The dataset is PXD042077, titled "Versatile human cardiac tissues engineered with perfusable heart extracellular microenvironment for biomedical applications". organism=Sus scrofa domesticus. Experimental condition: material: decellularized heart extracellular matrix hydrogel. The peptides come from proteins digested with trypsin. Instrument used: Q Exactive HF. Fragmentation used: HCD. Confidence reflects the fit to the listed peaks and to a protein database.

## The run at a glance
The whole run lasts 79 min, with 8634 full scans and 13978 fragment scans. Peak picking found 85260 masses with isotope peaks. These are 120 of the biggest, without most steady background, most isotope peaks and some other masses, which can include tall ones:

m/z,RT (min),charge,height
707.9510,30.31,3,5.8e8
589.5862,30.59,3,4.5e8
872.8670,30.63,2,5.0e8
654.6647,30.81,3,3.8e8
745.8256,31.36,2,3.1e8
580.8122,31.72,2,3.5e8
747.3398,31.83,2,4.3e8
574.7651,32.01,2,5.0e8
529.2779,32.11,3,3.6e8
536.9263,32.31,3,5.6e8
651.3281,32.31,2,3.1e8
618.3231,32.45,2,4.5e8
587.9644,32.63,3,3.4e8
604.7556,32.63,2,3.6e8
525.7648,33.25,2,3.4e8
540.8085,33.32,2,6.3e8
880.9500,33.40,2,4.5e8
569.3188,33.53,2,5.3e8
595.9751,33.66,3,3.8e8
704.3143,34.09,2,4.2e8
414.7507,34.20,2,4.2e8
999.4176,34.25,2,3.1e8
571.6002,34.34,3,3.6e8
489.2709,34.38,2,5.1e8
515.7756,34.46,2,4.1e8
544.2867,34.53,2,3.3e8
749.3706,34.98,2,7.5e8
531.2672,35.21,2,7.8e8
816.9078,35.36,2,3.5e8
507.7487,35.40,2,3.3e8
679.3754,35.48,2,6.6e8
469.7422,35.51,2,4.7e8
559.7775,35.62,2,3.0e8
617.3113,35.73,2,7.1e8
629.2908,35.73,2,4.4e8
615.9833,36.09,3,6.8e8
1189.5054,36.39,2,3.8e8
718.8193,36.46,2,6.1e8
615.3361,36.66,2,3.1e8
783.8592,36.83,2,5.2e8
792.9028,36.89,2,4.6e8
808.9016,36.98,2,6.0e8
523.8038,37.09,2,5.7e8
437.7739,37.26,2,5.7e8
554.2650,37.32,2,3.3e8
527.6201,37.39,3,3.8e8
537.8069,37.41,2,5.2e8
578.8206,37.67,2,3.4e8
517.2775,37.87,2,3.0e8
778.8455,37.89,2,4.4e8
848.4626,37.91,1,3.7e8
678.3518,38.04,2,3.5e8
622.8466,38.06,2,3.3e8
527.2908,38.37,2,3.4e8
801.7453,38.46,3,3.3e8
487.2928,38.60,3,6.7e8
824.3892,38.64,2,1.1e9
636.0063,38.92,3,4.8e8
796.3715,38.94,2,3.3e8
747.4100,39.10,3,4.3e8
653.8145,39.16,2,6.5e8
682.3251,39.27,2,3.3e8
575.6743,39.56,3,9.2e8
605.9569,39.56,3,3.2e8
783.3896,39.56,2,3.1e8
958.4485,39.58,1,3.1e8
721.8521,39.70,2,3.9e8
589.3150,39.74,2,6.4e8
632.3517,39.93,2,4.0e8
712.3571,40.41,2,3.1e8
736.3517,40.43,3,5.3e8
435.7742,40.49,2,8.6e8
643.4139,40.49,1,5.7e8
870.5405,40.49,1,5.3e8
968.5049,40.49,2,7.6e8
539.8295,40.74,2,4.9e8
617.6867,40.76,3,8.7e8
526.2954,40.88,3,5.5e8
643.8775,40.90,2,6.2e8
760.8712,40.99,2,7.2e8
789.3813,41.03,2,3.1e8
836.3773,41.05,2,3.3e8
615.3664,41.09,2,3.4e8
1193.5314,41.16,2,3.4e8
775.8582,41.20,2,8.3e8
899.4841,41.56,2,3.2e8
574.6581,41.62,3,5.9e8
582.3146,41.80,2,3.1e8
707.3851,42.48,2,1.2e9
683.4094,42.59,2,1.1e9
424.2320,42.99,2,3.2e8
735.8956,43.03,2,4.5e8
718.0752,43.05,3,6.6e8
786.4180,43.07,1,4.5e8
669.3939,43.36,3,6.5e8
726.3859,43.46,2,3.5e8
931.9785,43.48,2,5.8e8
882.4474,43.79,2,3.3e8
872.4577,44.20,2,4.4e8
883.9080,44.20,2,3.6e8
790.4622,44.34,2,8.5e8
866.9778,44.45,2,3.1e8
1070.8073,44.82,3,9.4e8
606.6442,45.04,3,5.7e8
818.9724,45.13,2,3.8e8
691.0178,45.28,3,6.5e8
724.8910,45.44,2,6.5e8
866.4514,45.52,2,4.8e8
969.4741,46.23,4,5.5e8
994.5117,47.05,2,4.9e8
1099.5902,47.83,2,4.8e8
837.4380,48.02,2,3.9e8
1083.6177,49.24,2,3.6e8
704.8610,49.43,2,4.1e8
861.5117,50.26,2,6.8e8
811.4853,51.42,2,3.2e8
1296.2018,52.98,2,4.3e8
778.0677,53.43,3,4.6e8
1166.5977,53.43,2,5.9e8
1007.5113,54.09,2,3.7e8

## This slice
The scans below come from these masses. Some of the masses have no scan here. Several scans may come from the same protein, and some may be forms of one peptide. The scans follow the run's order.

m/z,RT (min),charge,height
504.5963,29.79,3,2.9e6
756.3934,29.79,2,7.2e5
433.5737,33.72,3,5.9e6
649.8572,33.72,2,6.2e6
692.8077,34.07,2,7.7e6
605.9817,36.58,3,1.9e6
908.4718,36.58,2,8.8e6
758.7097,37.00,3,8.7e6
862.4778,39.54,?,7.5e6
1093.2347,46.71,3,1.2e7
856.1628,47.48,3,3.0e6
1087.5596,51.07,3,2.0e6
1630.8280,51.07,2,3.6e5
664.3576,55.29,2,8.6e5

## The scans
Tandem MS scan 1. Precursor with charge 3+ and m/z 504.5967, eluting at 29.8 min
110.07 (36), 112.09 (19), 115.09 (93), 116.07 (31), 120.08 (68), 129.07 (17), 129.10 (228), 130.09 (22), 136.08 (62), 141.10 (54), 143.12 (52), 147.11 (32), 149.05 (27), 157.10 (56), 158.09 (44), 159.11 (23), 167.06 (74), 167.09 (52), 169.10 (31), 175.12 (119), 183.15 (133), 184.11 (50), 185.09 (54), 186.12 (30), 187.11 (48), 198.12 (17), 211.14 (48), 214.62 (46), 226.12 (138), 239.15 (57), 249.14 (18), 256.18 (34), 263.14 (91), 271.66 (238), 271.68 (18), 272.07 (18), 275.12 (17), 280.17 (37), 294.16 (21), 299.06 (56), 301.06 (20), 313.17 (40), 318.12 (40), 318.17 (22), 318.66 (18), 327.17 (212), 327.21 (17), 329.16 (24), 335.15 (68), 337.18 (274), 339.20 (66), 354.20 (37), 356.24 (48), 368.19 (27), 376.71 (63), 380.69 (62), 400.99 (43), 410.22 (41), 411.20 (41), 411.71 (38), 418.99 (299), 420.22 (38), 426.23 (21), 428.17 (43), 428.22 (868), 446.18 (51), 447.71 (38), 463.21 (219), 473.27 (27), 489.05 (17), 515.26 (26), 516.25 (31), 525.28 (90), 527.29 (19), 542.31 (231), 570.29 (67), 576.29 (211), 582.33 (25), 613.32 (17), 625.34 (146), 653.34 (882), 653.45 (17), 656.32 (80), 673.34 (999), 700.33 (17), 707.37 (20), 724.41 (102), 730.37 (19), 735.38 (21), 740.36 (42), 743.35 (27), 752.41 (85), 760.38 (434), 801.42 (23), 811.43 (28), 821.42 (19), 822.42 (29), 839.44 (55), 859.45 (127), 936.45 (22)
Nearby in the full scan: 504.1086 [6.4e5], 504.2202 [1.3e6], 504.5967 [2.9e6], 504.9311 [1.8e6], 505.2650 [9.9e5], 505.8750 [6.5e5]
Explained peaks: 175.12 (y1 +R), 335.15 (y2 +C(cam)), 463.21 (y3 +Q), 576.29 (y4 +L), 673.34 (y5 +P), 337.18 (y5++), 760.38 (y6 +S), 380.69 (y6++), 859.45 (y7 +V), 256.18 (b2 +VR), 428.22 (b4 +GD), 214.62 (b4++), 525.28 (b5 +P), 263.14 (b5++), 653.34 (b6 +Q), 327.17 (b6++), 752.41 (b7 +V), 376.71 (b7++), 839.44 (b8 +S), 420.22 (b8++), 158.09 (y1-NH3), 318.12 (y2-NH3), 446.18 (y3-NH3), 656.32 (y5-NH3), 743.35 (y6-NH3), 239.15 (b2-NH3), 120.08 (b2-NH3++), 410.22 (b4-H2O), 411.20 (b4-NH3), 318.17 (b6-H2O++), 318.66 (b6-NH3++), 735.38 (b7-NH3), 368.19 (b7-NH3++), 821.42 (b8-H2O), 822.42 (b8-NH3), 411.71 (b8-NH3++), 625.34 (a6), 724.41 (a7), 157.10 (int. SP-CO), 159.11 (int. VS-CO), 169.10 (int. VS-H2O), 183.15 (int. PL-CO), 185.09 (int. SP), 187.11 (int. VS), 198.12 (int. PQ-CO), 211.14 (int. PL), 226.12 (int. PQ), 329.16 (int. RGD), 339.20 (int. PLQ), 426.23 (int. SPLQ), 112.09 (R-NH3 immonium)
Possible identities:
1) VRGDPQVSPLQC(cam)R (99%)
Source protein: Collagen alpha-1(XVIII) chain (COL18A1, A0A286ZIL9)

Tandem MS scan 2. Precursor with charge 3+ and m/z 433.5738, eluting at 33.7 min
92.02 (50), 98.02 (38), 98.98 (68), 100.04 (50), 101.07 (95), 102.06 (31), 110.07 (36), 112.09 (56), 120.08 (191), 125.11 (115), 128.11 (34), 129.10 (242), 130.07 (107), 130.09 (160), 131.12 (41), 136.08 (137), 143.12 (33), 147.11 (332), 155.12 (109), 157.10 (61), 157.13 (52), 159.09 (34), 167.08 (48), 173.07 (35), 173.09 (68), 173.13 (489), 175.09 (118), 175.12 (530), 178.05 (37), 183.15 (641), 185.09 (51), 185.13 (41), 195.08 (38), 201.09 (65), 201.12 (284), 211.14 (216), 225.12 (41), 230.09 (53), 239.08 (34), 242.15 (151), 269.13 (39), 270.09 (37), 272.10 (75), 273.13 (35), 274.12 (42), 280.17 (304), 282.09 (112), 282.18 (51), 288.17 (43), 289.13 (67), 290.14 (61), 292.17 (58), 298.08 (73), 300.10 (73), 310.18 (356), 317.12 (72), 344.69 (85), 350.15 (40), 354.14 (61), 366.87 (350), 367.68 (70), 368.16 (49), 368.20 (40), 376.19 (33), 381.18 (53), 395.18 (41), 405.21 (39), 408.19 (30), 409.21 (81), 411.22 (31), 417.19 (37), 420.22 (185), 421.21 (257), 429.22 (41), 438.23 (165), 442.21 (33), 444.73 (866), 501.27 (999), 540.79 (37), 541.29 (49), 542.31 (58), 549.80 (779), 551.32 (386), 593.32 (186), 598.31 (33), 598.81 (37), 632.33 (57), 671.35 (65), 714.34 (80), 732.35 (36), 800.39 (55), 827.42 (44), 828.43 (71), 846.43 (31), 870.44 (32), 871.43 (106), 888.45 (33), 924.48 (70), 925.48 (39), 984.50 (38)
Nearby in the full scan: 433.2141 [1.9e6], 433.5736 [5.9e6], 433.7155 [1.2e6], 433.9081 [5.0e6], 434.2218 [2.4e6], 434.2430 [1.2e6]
Explained peaks: 175.12 (y1 +R), 290.14 (y2 +D), 280.17 (y4++ +LR), 344.69 (y5++ +E), 409.21 (y6++ +E), 888.45 (y7 +A), 444.73 (y7++), 501.27 (y8++ +L), 549.80 (y9++ +P), 366.87 (y9+++), 593.32 (y10++ +S), 201.12 (b2 +LS), 429.22 (y3-NH3), 542.31 (y4-NH3), 671.35 (y5-NH3), 800.39 (y6-NH3), 870.44 (y7-H2O), 871.43 (y7-NH3), 984.50 (y8-NH3), 540.79 (y9-H2O++), 541.29 (y9-NH3++), 173.13 (a2), 157.10 (int. SP-CO), 157.13 (int. LA-CO), 167.08 (int. SP-H2O), 173.09 (int. AE-CO), 183.15 (int. PL-CO), 185.09 (int. SP), 185.13 (int. LA), 201.09 (int. AE), 211.14 (int. PL), 282.18 (int. PLA), 411.22 (int. PLAE), 102.06 (E immonium), 112.09 (R-NH3 immonium)
Possible identities:
1) LSPLAEELRDR (99%)
Source protein: Apolipoprotein A-I (APOA1, P18648)

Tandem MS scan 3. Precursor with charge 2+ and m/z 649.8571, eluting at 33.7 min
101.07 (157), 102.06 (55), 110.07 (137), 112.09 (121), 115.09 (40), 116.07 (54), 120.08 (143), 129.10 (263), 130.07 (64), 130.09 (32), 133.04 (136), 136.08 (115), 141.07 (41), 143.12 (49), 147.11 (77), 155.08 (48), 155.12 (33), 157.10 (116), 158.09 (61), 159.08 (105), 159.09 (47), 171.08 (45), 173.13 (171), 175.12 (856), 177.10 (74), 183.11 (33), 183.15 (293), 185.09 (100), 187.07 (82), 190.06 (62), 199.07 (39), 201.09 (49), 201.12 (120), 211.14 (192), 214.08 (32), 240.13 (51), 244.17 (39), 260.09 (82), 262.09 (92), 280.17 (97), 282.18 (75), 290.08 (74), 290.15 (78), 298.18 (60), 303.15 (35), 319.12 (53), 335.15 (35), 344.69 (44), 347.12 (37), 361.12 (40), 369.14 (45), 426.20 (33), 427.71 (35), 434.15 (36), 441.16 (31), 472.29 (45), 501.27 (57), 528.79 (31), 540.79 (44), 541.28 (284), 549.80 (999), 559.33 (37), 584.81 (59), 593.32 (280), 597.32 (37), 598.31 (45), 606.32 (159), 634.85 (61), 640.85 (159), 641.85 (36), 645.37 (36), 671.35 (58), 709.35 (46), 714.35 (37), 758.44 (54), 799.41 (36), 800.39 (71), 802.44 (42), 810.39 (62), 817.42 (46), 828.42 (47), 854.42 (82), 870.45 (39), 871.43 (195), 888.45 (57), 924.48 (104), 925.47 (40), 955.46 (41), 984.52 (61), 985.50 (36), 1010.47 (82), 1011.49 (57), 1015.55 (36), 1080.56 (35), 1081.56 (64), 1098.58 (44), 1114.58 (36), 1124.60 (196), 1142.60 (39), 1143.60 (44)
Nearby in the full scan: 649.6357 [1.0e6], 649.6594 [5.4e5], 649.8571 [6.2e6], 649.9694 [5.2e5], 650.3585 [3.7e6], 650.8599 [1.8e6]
The same neutral mass as scan 2, at another charge and at about the same time. Recurring here: scan 2's b2, y1, y2, y5++, y7, y8++, y9++ and y10++.
Explained peaks: 175.12 (y1 +R), 290.15 (y2 +D), 559.33 (y4 +LR), 344.69 (y5++ +E), 817.42 (y6 +E), 888.45 (y7 +A), 501.27 (y8++ +L), 1098.58 (y9 +P), 549.80 (y9++), 593.32 (y10++ +S), 201.12 (b2 +LS), 298.18 (b3 +P), 1124.60 (b10), 158.09 (y1-NH3), 671.35 (y5-NH3), 799.41 (y6-H2O), 800.39 (y6-NH3), 870.45 (y7-H2O), 871.43 (y7-NH3), 984.52 (y8-NH3), 1081.56 (y9-NH3), 540.79 (y9-H2O++), 541.28 (y9-NH3++), 584.81 (y10-NH3++), 183.11 (b2-H2O), 280.17 (b3-H2O), 173.13 (a2), 640.85 (prec-H2O++), 157.10 (int. SP-CO), 183.15 (int. PL-CO), 185.09 (int. SP), 201.09 (int. AE), 211.14 (int. PL), 282.18 (int. PLA), 102.06 (E immonium), 112.09 (R-NH3 immonium)
Possible identities:
1) LSPLAEELRDR (99%)
Source protein: Apolipoprotein A-I (APOA1, P18648)

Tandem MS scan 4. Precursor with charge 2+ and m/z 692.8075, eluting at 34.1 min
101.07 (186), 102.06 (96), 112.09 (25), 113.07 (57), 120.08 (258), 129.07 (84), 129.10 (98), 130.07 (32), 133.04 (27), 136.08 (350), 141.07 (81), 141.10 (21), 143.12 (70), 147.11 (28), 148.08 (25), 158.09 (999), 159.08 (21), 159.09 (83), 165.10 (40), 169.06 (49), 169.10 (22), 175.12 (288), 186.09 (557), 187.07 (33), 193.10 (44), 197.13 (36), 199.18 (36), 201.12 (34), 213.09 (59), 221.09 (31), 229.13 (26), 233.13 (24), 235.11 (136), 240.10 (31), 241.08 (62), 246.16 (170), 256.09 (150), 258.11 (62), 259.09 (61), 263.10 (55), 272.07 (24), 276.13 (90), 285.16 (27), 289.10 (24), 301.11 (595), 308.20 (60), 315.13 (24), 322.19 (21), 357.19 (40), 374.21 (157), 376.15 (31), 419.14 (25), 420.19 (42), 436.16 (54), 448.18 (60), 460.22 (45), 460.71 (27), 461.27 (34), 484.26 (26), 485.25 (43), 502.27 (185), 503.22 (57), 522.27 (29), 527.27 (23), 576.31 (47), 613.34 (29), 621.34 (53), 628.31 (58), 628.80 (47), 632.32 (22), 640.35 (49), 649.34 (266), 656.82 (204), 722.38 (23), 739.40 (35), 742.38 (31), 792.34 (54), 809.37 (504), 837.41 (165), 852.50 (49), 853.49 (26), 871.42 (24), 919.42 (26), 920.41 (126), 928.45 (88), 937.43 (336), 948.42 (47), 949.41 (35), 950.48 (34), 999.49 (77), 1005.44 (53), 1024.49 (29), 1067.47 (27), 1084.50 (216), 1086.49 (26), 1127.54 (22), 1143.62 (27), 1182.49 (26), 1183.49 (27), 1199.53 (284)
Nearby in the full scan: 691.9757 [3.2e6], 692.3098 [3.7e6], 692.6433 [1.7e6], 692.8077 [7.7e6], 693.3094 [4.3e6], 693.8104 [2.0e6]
Explained peaks: 175.12 (y1 +R), 246.16 (y2 +A), 374.21 (y3 +Q), 502.27 (y4 +Q), 649.34 (y5 +F), 809.37 (y6 +C(cam)), 937.43 (y7 +Q), 1084.50 (y8 +F), 1199.53 (y9 +D), 186.09 (b2 +(cam)-GA), 301.11 (b3 +D), 448.18 (b4 +F), 229.13 (y2-NH3), 357.19 (y3-NH3), 484.26 (y4-H2O), 485.25 (y4-NH3), 632.32 (y5-NH3), 792.34 (y6-NH3), 920.41 (y7-NH3), 460.71 (y7-NH3++), 1067.47 (y8-NH3), 1182.49 (y9-NH3), 158.09 (a2), 420.19 (a4), 159.08 (int. AD-CO), 187.07 (int. AD), 235.11 (int. DF-CO), 263.10 (int. DF), 276.13 (int. FQ), 289.10 (int. QC(cam)), 436.16 (int. FQC(cam)), 101.07 (Q immonium), 112.09 (R-NH3 immonium), 120.08 (F immonium), 133.04 (C(cam) immonium), 1183.49 (y9-NH3 iso1)
Possible identities:
1) (cam)-GADFQC(cam)FQQAR (75%)
2) other (25%)
Source protein: Collagen alpha-1(XVIII) chain (COL18A1, A0A286ZIL9), if the peptide is right

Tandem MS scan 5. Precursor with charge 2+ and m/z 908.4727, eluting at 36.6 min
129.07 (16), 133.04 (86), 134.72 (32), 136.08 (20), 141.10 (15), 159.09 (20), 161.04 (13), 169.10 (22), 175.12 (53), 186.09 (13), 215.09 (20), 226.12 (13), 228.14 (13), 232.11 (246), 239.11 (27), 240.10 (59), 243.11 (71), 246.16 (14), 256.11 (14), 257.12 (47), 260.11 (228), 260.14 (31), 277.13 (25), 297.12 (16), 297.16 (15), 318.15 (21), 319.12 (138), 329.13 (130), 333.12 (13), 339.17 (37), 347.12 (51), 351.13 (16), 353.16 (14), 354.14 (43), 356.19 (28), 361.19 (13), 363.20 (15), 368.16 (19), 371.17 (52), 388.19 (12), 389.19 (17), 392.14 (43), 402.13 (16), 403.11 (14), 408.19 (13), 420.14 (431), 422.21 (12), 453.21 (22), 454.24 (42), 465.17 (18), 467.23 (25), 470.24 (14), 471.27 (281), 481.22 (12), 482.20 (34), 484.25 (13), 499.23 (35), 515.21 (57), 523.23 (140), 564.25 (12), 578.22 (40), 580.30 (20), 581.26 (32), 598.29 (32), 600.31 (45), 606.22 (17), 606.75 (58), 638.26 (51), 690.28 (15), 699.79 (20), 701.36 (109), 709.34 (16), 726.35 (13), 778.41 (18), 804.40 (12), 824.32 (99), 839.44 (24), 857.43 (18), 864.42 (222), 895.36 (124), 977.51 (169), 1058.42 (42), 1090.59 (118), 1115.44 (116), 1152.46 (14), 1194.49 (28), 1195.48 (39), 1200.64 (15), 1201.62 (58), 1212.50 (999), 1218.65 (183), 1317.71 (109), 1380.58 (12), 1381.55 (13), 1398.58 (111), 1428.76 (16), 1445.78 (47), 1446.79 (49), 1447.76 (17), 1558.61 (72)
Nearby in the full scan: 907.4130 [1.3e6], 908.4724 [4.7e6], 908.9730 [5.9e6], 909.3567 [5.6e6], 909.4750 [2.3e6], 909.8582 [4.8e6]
Explained peaks: 175.12 (y1 +R), 246.16 (y2 +A), 471.27 (y5 +PGA), 600.31 (y6 +E), 701.36 (y7 +T), 864.42 (y8 +Y), 977.51 (y9 +L), 1090.59 (y10 +L), 1218.65 (y11 +Q), 1317.71 (y12 +V), 1445.78 (y13 +Q), 243.11 (b3 +GGQ), 371.17 (b4 +Q), 499.23 (b5 +Q), 598.29 (b6 +V), 726.35 (b7 +Q), 839.44 (b8 +L), 454.24 (y5-NH3), 1200.64 (y11-H2O), 1201.62 (y11-NH3), 1428.76 (y13-NH3), 778.41 (y14-H2O++), 353.16 (b4-H2O), 354.14 (b4-NH3), 481.22 (b5-H2O), 482.20 (b5-NH3), 581.26 (b6-NH3), 226.12 (int. PGA), 297.16 (int. PGAA), 356.19 (int. QQV), 484.25 (int. QQQV), 136.08 (Y immonium), 1446.79 (y13 iso1)
Possible identities:
1) GGQQQVQLLYTEPGAAR (99%)
Source protein: a variant or close relative of Collagen alpha-1(XVIII) chain (COL18A1, A0A286ZIL9)

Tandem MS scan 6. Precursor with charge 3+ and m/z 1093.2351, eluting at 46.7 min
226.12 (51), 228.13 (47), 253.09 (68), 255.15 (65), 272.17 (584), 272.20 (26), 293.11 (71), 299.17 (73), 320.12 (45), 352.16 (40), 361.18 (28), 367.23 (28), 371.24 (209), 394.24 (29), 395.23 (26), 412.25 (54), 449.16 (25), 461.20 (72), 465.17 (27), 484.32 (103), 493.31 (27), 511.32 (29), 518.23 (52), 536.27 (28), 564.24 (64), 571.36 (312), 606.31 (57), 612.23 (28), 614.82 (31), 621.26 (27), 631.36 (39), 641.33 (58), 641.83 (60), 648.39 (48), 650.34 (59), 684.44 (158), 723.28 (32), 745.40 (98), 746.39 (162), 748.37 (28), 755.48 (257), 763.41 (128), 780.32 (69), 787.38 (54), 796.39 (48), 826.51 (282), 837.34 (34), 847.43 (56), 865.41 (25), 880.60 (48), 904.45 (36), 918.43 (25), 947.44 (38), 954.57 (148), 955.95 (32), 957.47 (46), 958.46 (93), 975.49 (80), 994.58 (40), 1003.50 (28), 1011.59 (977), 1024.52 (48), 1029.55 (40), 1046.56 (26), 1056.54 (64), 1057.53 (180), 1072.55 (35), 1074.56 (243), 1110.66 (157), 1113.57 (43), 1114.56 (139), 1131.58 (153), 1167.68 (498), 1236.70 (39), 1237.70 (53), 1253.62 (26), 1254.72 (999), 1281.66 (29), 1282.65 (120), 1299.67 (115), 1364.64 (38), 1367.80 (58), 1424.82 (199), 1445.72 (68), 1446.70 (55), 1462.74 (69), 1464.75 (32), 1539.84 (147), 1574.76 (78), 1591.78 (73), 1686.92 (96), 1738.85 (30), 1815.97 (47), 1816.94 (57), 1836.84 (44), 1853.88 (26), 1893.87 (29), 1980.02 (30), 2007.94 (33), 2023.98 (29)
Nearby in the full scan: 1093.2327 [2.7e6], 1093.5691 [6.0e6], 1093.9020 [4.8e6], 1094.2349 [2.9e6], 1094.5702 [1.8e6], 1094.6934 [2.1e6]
Explained peaks: 272.17 (y2 +PR), 371.24 (y3 +V), 484.32 (y4 +L), 571.36 (y5 +S), 684.44 (y6 +L), 755.48 (y7 +A), 826.51 (y8 +A), 954.57 (y9 +Q), 1011.59 (y10 +G), 1110.66 (y11 +V), 1167.68 (y12 +G), 1254.72 (y13 +S), 1367.80 (y14 +I), 1424.82 (y15 +G), 1539.84 (y16 +D), 1686.92 (y17 +F), 1815.97 (y18 +E), 299.17 (b3 +QVA), 412.25 (b4 +L), 511.32 (b5 +V), 648.39 (b6 +H), 763.41 (b7 +D), 975.49 (b9 +PD), 1074.56 (b10 +V), 1131.58 (b11 +G), 614.82 (b12++ +P), 1299.67 (b13 +A), 650.34 (b13++), 1462.74 (b14 +Y), 1591.78 (b15 +E), 796.39 (b15++), 1738.85 (b16 +F), 1853.88 (b17 +D), 955.95 (b18++ +G), 2023.98 (b19 +I), 255.15 (y2-NH3), 994.58 (y10-NH3), 1236.70 (y13-H2O), 395.23 (b4-NH3), 493.31 (b5-H2O), 745.40 (b7-H2O), 746.39 (b7-NH3), 957.47 (b9-H2O), 958.46 (b9-NH3), 1056.54 (b10-H2O), 1057.53 (b10-NH3), 1113.57 (b11-H2O), 1114.56 (b11-NH3), 606.31 (b12-NH3++), 1281.66 (b13-H2O), 1282.65 (b13-NH3), 641.33 (b13-H2O++), 1445.72 (b14-NH3), 1574.76 (b15-NH3), 787.38 (b15-H2O++), 1836.84 (b17-NH3), 918.43 (b17-H2O++), 1893.87 (b18-NH3), 947.44 (b18-NH3++), 1046.56 (a10), 226.12 (int. GPA), 253.09 (int. HD), 293.11 (int. YE), 320.12 (int. FDG), 352.16 (int. VHD), 449.16 (int. EFDG), 461.20 (int. PAYE), 641.83 (b13-H2O++ iso1), 1237.70 (y13-H2O iso1)
Possible identities:
1) QVALVHDPDVGPAYEFDGISGVGQAALSLVPR (99%)
Source protein: Collagen alpha-1(XVIII) chain (COL18A1, A0A286ZIL9)

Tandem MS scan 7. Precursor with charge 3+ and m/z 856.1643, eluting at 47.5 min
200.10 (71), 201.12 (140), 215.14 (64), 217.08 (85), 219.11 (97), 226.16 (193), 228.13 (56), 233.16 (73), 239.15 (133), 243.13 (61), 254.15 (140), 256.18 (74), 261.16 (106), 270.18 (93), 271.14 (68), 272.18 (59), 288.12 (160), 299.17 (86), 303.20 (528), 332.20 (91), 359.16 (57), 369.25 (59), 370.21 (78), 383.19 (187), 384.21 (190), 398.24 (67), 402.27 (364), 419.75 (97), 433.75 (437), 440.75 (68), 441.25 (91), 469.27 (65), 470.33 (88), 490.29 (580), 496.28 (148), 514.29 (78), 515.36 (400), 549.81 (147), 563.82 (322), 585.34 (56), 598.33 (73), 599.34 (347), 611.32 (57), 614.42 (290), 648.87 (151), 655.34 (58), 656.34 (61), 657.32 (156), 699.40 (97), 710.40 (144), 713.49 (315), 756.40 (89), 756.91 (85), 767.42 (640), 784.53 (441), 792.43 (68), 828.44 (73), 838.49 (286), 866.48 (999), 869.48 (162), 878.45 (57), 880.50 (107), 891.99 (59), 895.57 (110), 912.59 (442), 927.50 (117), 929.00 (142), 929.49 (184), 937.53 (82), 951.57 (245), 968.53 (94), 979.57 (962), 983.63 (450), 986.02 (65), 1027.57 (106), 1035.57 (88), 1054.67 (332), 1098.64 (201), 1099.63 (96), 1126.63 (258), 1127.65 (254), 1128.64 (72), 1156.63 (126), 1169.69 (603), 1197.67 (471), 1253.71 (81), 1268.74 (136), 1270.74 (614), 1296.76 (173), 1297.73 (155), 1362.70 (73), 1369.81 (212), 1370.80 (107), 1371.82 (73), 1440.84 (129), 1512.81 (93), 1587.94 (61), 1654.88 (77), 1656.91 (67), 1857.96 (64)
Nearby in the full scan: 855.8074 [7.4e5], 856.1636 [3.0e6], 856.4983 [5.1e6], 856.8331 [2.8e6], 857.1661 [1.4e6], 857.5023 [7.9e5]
Explained peaks: 303.20 (y3 +GVK), 402.27 (y4 +V), 515.36 (y5 +L), 614.42 (y6 +V), 713.49 (y7 +V), 784.53 (y8 +A), 912.59 (y9 +Q), 983.63 (y10 +A), 1054.67 (y11 +A), 1169.69 (y12 +D), 585.34 (y12++), 1270.74 (y13 +T), 1369.81 (y14 +V), 1440.84 (y15 +A), 256.18 (b2 +VR), 710.40 (b8), 767.42 (b9 +G), 384.21 (b9++), 866.48 (b10 +V), 433.75 (b10++), 979.57 (b11 +L), 490.29 (b11++), 1126.63 (b12 +F), 563.82 (b12++), 1197.67 (b13 +A), 599.34 (b13++), 1296.76 (b14 +V), 648.87 (b14++), 699.40 (b15++ +T), 1512.81 (b16 +D), 756.91 (b16++), 792.43 (b17++ +A), 1654.88 (b18 +A), 891.99 (b19++ +Q), 927.50 (b20++ +A), 895.57 (y9-NH3), 1253.71 (y13-NH3), 1098.64 (y24-H2O++), 239.15 (b2-NH3), 968.53 (b21-NH3++), 838.49 (a10), 1268.74 (a14), 200.10 (int. AQ), 201.12 (int. VT), 217.08 (int. TD), 219.11 (int. FA), 228.13 (int. AGV), 233.16 (int. LF-CO), 261.16 (int. LF), 270.18 (int. GVL), 271.14 (int. AAQ), 288.12 (int. TDA), 299.17 (int. QAV), 332.20 (int. LFA), 359.16 (int. TDAA), 369.25 (int. VLVG), 370.21 (int. AQAV), 398.24 (int. QAVV)
Possible identities:
1) VRPASAGAGVLFAVTDAAQAVVLVGVK (99%)
Source protein: Collagen alpha-1(XVIII) chain (COL18A1, A0A286ZIL9)

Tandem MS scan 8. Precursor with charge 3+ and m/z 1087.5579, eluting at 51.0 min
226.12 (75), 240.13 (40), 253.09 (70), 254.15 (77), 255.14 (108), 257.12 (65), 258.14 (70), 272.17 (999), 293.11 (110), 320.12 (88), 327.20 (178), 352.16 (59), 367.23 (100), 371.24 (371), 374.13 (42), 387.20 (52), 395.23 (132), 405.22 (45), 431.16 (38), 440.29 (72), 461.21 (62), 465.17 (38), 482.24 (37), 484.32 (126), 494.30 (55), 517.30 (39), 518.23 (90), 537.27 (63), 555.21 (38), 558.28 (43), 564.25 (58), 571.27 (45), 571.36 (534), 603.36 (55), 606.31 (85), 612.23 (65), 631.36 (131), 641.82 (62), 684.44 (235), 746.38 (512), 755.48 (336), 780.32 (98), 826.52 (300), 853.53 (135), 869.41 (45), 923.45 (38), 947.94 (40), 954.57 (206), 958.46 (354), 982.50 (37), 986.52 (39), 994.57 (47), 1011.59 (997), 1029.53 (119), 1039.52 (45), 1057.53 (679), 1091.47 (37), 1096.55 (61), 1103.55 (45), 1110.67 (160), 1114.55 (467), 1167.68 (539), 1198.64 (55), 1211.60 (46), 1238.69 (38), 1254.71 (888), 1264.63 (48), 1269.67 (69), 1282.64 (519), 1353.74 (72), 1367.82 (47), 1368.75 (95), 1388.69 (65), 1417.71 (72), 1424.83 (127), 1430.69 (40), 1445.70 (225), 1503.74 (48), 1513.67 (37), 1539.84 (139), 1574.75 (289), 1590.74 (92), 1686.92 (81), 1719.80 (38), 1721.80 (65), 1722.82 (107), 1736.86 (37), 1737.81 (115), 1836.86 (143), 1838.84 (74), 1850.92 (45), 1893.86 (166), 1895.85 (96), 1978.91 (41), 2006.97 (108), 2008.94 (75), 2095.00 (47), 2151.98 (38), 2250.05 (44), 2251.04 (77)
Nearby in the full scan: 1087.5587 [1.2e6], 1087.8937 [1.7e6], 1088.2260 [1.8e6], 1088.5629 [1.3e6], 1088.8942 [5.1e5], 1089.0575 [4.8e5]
Against scan 6, the neutral mass is about 17.03 Da lighter. The peaks in common include scan 6's y9, y10, y11, y12, y13, y15, y16 and y17. Moved by the same mass: that scan's b4 to 395.23, b5 to 494.30, b6 to 631.36, b7 to 746.38, b9 to 958.46.
Explained peaks: 272.17 (y2 +PR), 371.24 (y3 +V), 484.32 (y4 +L), 571.36 (y5 +S), 684.44 (y6 +L), 755.48 (y7 +A), 826.52 (y8 +A), 954.57 (y9 +Q), 1011.59 (y10 +G), 1110.67 (y11 +V), 1167.68 (y12 +G), 1254.71 (y13 +S), 1424.83 (y15 +GI), 1539.84 (y16 +D), 1686.92 (y17 +F), 395.23 (b4), 494.30 (b5 +V), 631.36 (b6 +H), 746.38 (b7 +D), 958.46 (b9 +PD), 1057.53 (b10 +V), 1114.55 (b11 +G), 1211.60 (b12 +P), 606.31 (b12++), 1282.64 (b13 +A), 641.82 (b13++), 1445.70 (b14 +Y), 1574.75 (b15 +E), 1721.80 (b16 +F), 1836.86 (b17 +D), 1893.86 (b18 +G), 2250.05 (b22), 255.14 (y2-NH3), 994.57 (y10-NH3), 1039.52 (b10-H2O), 1096.55 (b11-H2O), 1264.63 (b13-H2O), 254.15 (a3), 367.23 (a4), 603.36 (a6), 1029.53 (a10), 1417.71 (a14), 226.12 (int. GPA), 240.13 (int. GIS-H2O), 253.09 (int. HD), 257.12 (int. GQA), 258.14 (int. GIS), 293.11 (int. YE), 320.12 (int. FDG), 352.16 (int. VHD), 461.21 (int. PAYE), 465.17 (int. HDPD), 537.27 (int. PDVGPA), 555.21 (int. YEFD), 1722.82 (b16 iso1), 2251.04 (b22 iso1)
Possible identities:
1) (pyro)-QVALVHDPDVGPAYEFDGISGVGQAALSLVPR (99%)
Source protein: Collagen alpha-1(XVIII) chain (COL18A1, A0A286ZIL9)

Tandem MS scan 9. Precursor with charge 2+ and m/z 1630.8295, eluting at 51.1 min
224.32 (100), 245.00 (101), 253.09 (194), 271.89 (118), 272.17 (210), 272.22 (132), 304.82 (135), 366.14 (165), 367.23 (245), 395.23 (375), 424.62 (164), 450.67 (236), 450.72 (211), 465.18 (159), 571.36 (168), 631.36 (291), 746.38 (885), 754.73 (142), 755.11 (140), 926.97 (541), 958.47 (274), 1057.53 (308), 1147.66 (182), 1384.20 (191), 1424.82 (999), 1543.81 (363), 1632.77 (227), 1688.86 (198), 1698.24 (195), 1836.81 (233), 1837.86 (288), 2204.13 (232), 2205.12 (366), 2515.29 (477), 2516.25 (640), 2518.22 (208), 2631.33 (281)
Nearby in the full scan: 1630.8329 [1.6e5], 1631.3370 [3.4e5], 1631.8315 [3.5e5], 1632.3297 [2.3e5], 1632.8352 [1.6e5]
Same neutral mass as scan 8, at another charge and at about the same time. The peaks in common include that scan's b4, b6, b7, b9, b10, y2, y5 and y15.
Explained peaks: 272.17 (y2 +PR), 571.36 (y5 +SLV), 1424.82 (y15), 2204.13 (y22), 2515.29 (y25 +PDV), 1384.20 (y27++ +HD), 395.23 (b4), 631.36 (b6 +VH), 746.38 (b7 +D), 958.47 (b9 +PD), 1057.53 (b10 +V), 1836.81 (b17), 1543.81 (b31++), 367.23 (a4), 253.09 (int. HD), 2205.12 (y22 iso1)
Possible identities:
1) (pyro)-QVALVHDPDVGPAYEFDGISGVGQAALSLVPR (90%)
Source protein: Collagen alpha-1(XVIII) chain (COL18A1, A0A286ZIL9)

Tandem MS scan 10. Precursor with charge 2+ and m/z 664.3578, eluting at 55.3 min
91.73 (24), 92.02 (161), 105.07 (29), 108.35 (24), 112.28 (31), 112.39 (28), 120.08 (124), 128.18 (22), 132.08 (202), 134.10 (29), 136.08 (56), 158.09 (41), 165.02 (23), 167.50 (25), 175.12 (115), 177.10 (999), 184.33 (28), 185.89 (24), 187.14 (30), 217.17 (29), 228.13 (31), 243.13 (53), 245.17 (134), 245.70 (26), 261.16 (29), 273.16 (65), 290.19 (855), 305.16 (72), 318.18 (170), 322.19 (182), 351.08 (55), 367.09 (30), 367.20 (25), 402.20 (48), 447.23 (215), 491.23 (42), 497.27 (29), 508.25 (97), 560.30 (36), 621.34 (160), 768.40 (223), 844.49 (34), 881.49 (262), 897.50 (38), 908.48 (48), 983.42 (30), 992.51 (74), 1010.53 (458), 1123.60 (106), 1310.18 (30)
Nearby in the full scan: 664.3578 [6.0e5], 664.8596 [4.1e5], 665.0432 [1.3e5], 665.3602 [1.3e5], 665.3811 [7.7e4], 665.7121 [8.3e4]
Explained peaks: 175.12 (y1 +R), 322.19 (y2 +F), 508.25 (y4 +GE), 621.34 (y5 +L), 768.40 (y6 +F), 881.49 (y7 +L), 1010.53 (y8 +E), 1123.60 (y9 +L), 318.18 (b2 +(cam)-FL), 447.23 (b3 +E), 560.30 (b4 +L), 158.09 (y1-NH3), 305.16 (y2-NH3), 491.23 (y4-NH3), 992.51 (y8-H2O), 177.10 (a1), 290.19 (a2), 243.13 (int. LE), 261.16 (int. LF), 120.08 (F immonium)
Possible identities:
1) (cam)-FLELFLGEFR (85%)
2) other (15%)
Source protein: Protein phosphatase 1E (PPM1E, I3LNY3)

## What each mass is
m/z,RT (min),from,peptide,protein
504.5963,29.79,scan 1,VRGDPQVSPLQC(cam)R,COL18A1
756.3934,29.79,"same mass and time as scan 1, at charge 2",VRGDPQVSPLQC(cam)R,COL18A1
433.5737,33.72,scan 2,LSPLAEELRDR,APOA1
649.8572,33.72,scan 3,LSPLAEELRDR,APOA1
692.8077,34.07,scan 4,(cam)-GADFQC(cam)FQQAR (uncertain),"COL18A1, if the peptide is right"
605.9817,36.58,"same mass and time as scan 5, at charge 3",GGQQQVQLLYTEPGAAR,a variant or close relative of COL18A1
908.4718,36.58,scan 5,GGQQQVQLLYTEPGAAR,a variant or close relative of COL18A1
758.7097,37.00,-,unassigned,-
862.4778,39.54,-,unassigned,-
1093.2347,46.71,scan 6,QVALVHDPDVGPAYEFDGISGVGQAALSLVPR,COL18A1
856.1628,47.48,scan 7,VRPASAGAGVLFAVTDAAQAVVLVGVK,COL18A1
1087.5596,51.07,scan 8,(pyro)-QVALVHDPDVGPAYEFDGISGVGQAALSLVPR,COL18A1
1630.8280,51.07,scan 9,(pyro)-QVALVHDPDVGPAYEFDGISGVGQAALSLVPR,COL18A1
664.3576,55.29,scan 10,(cam)-FLELFLGEFR,PPM1E

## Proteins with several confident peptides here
- Scans 1, 5, 6, 7, 8 and 9: 4 peptides of Collagen alpha-1(XVIII) chain (COL18A1, A0A286ZIL9) or of its close relatives. Scan 4 may belong here too.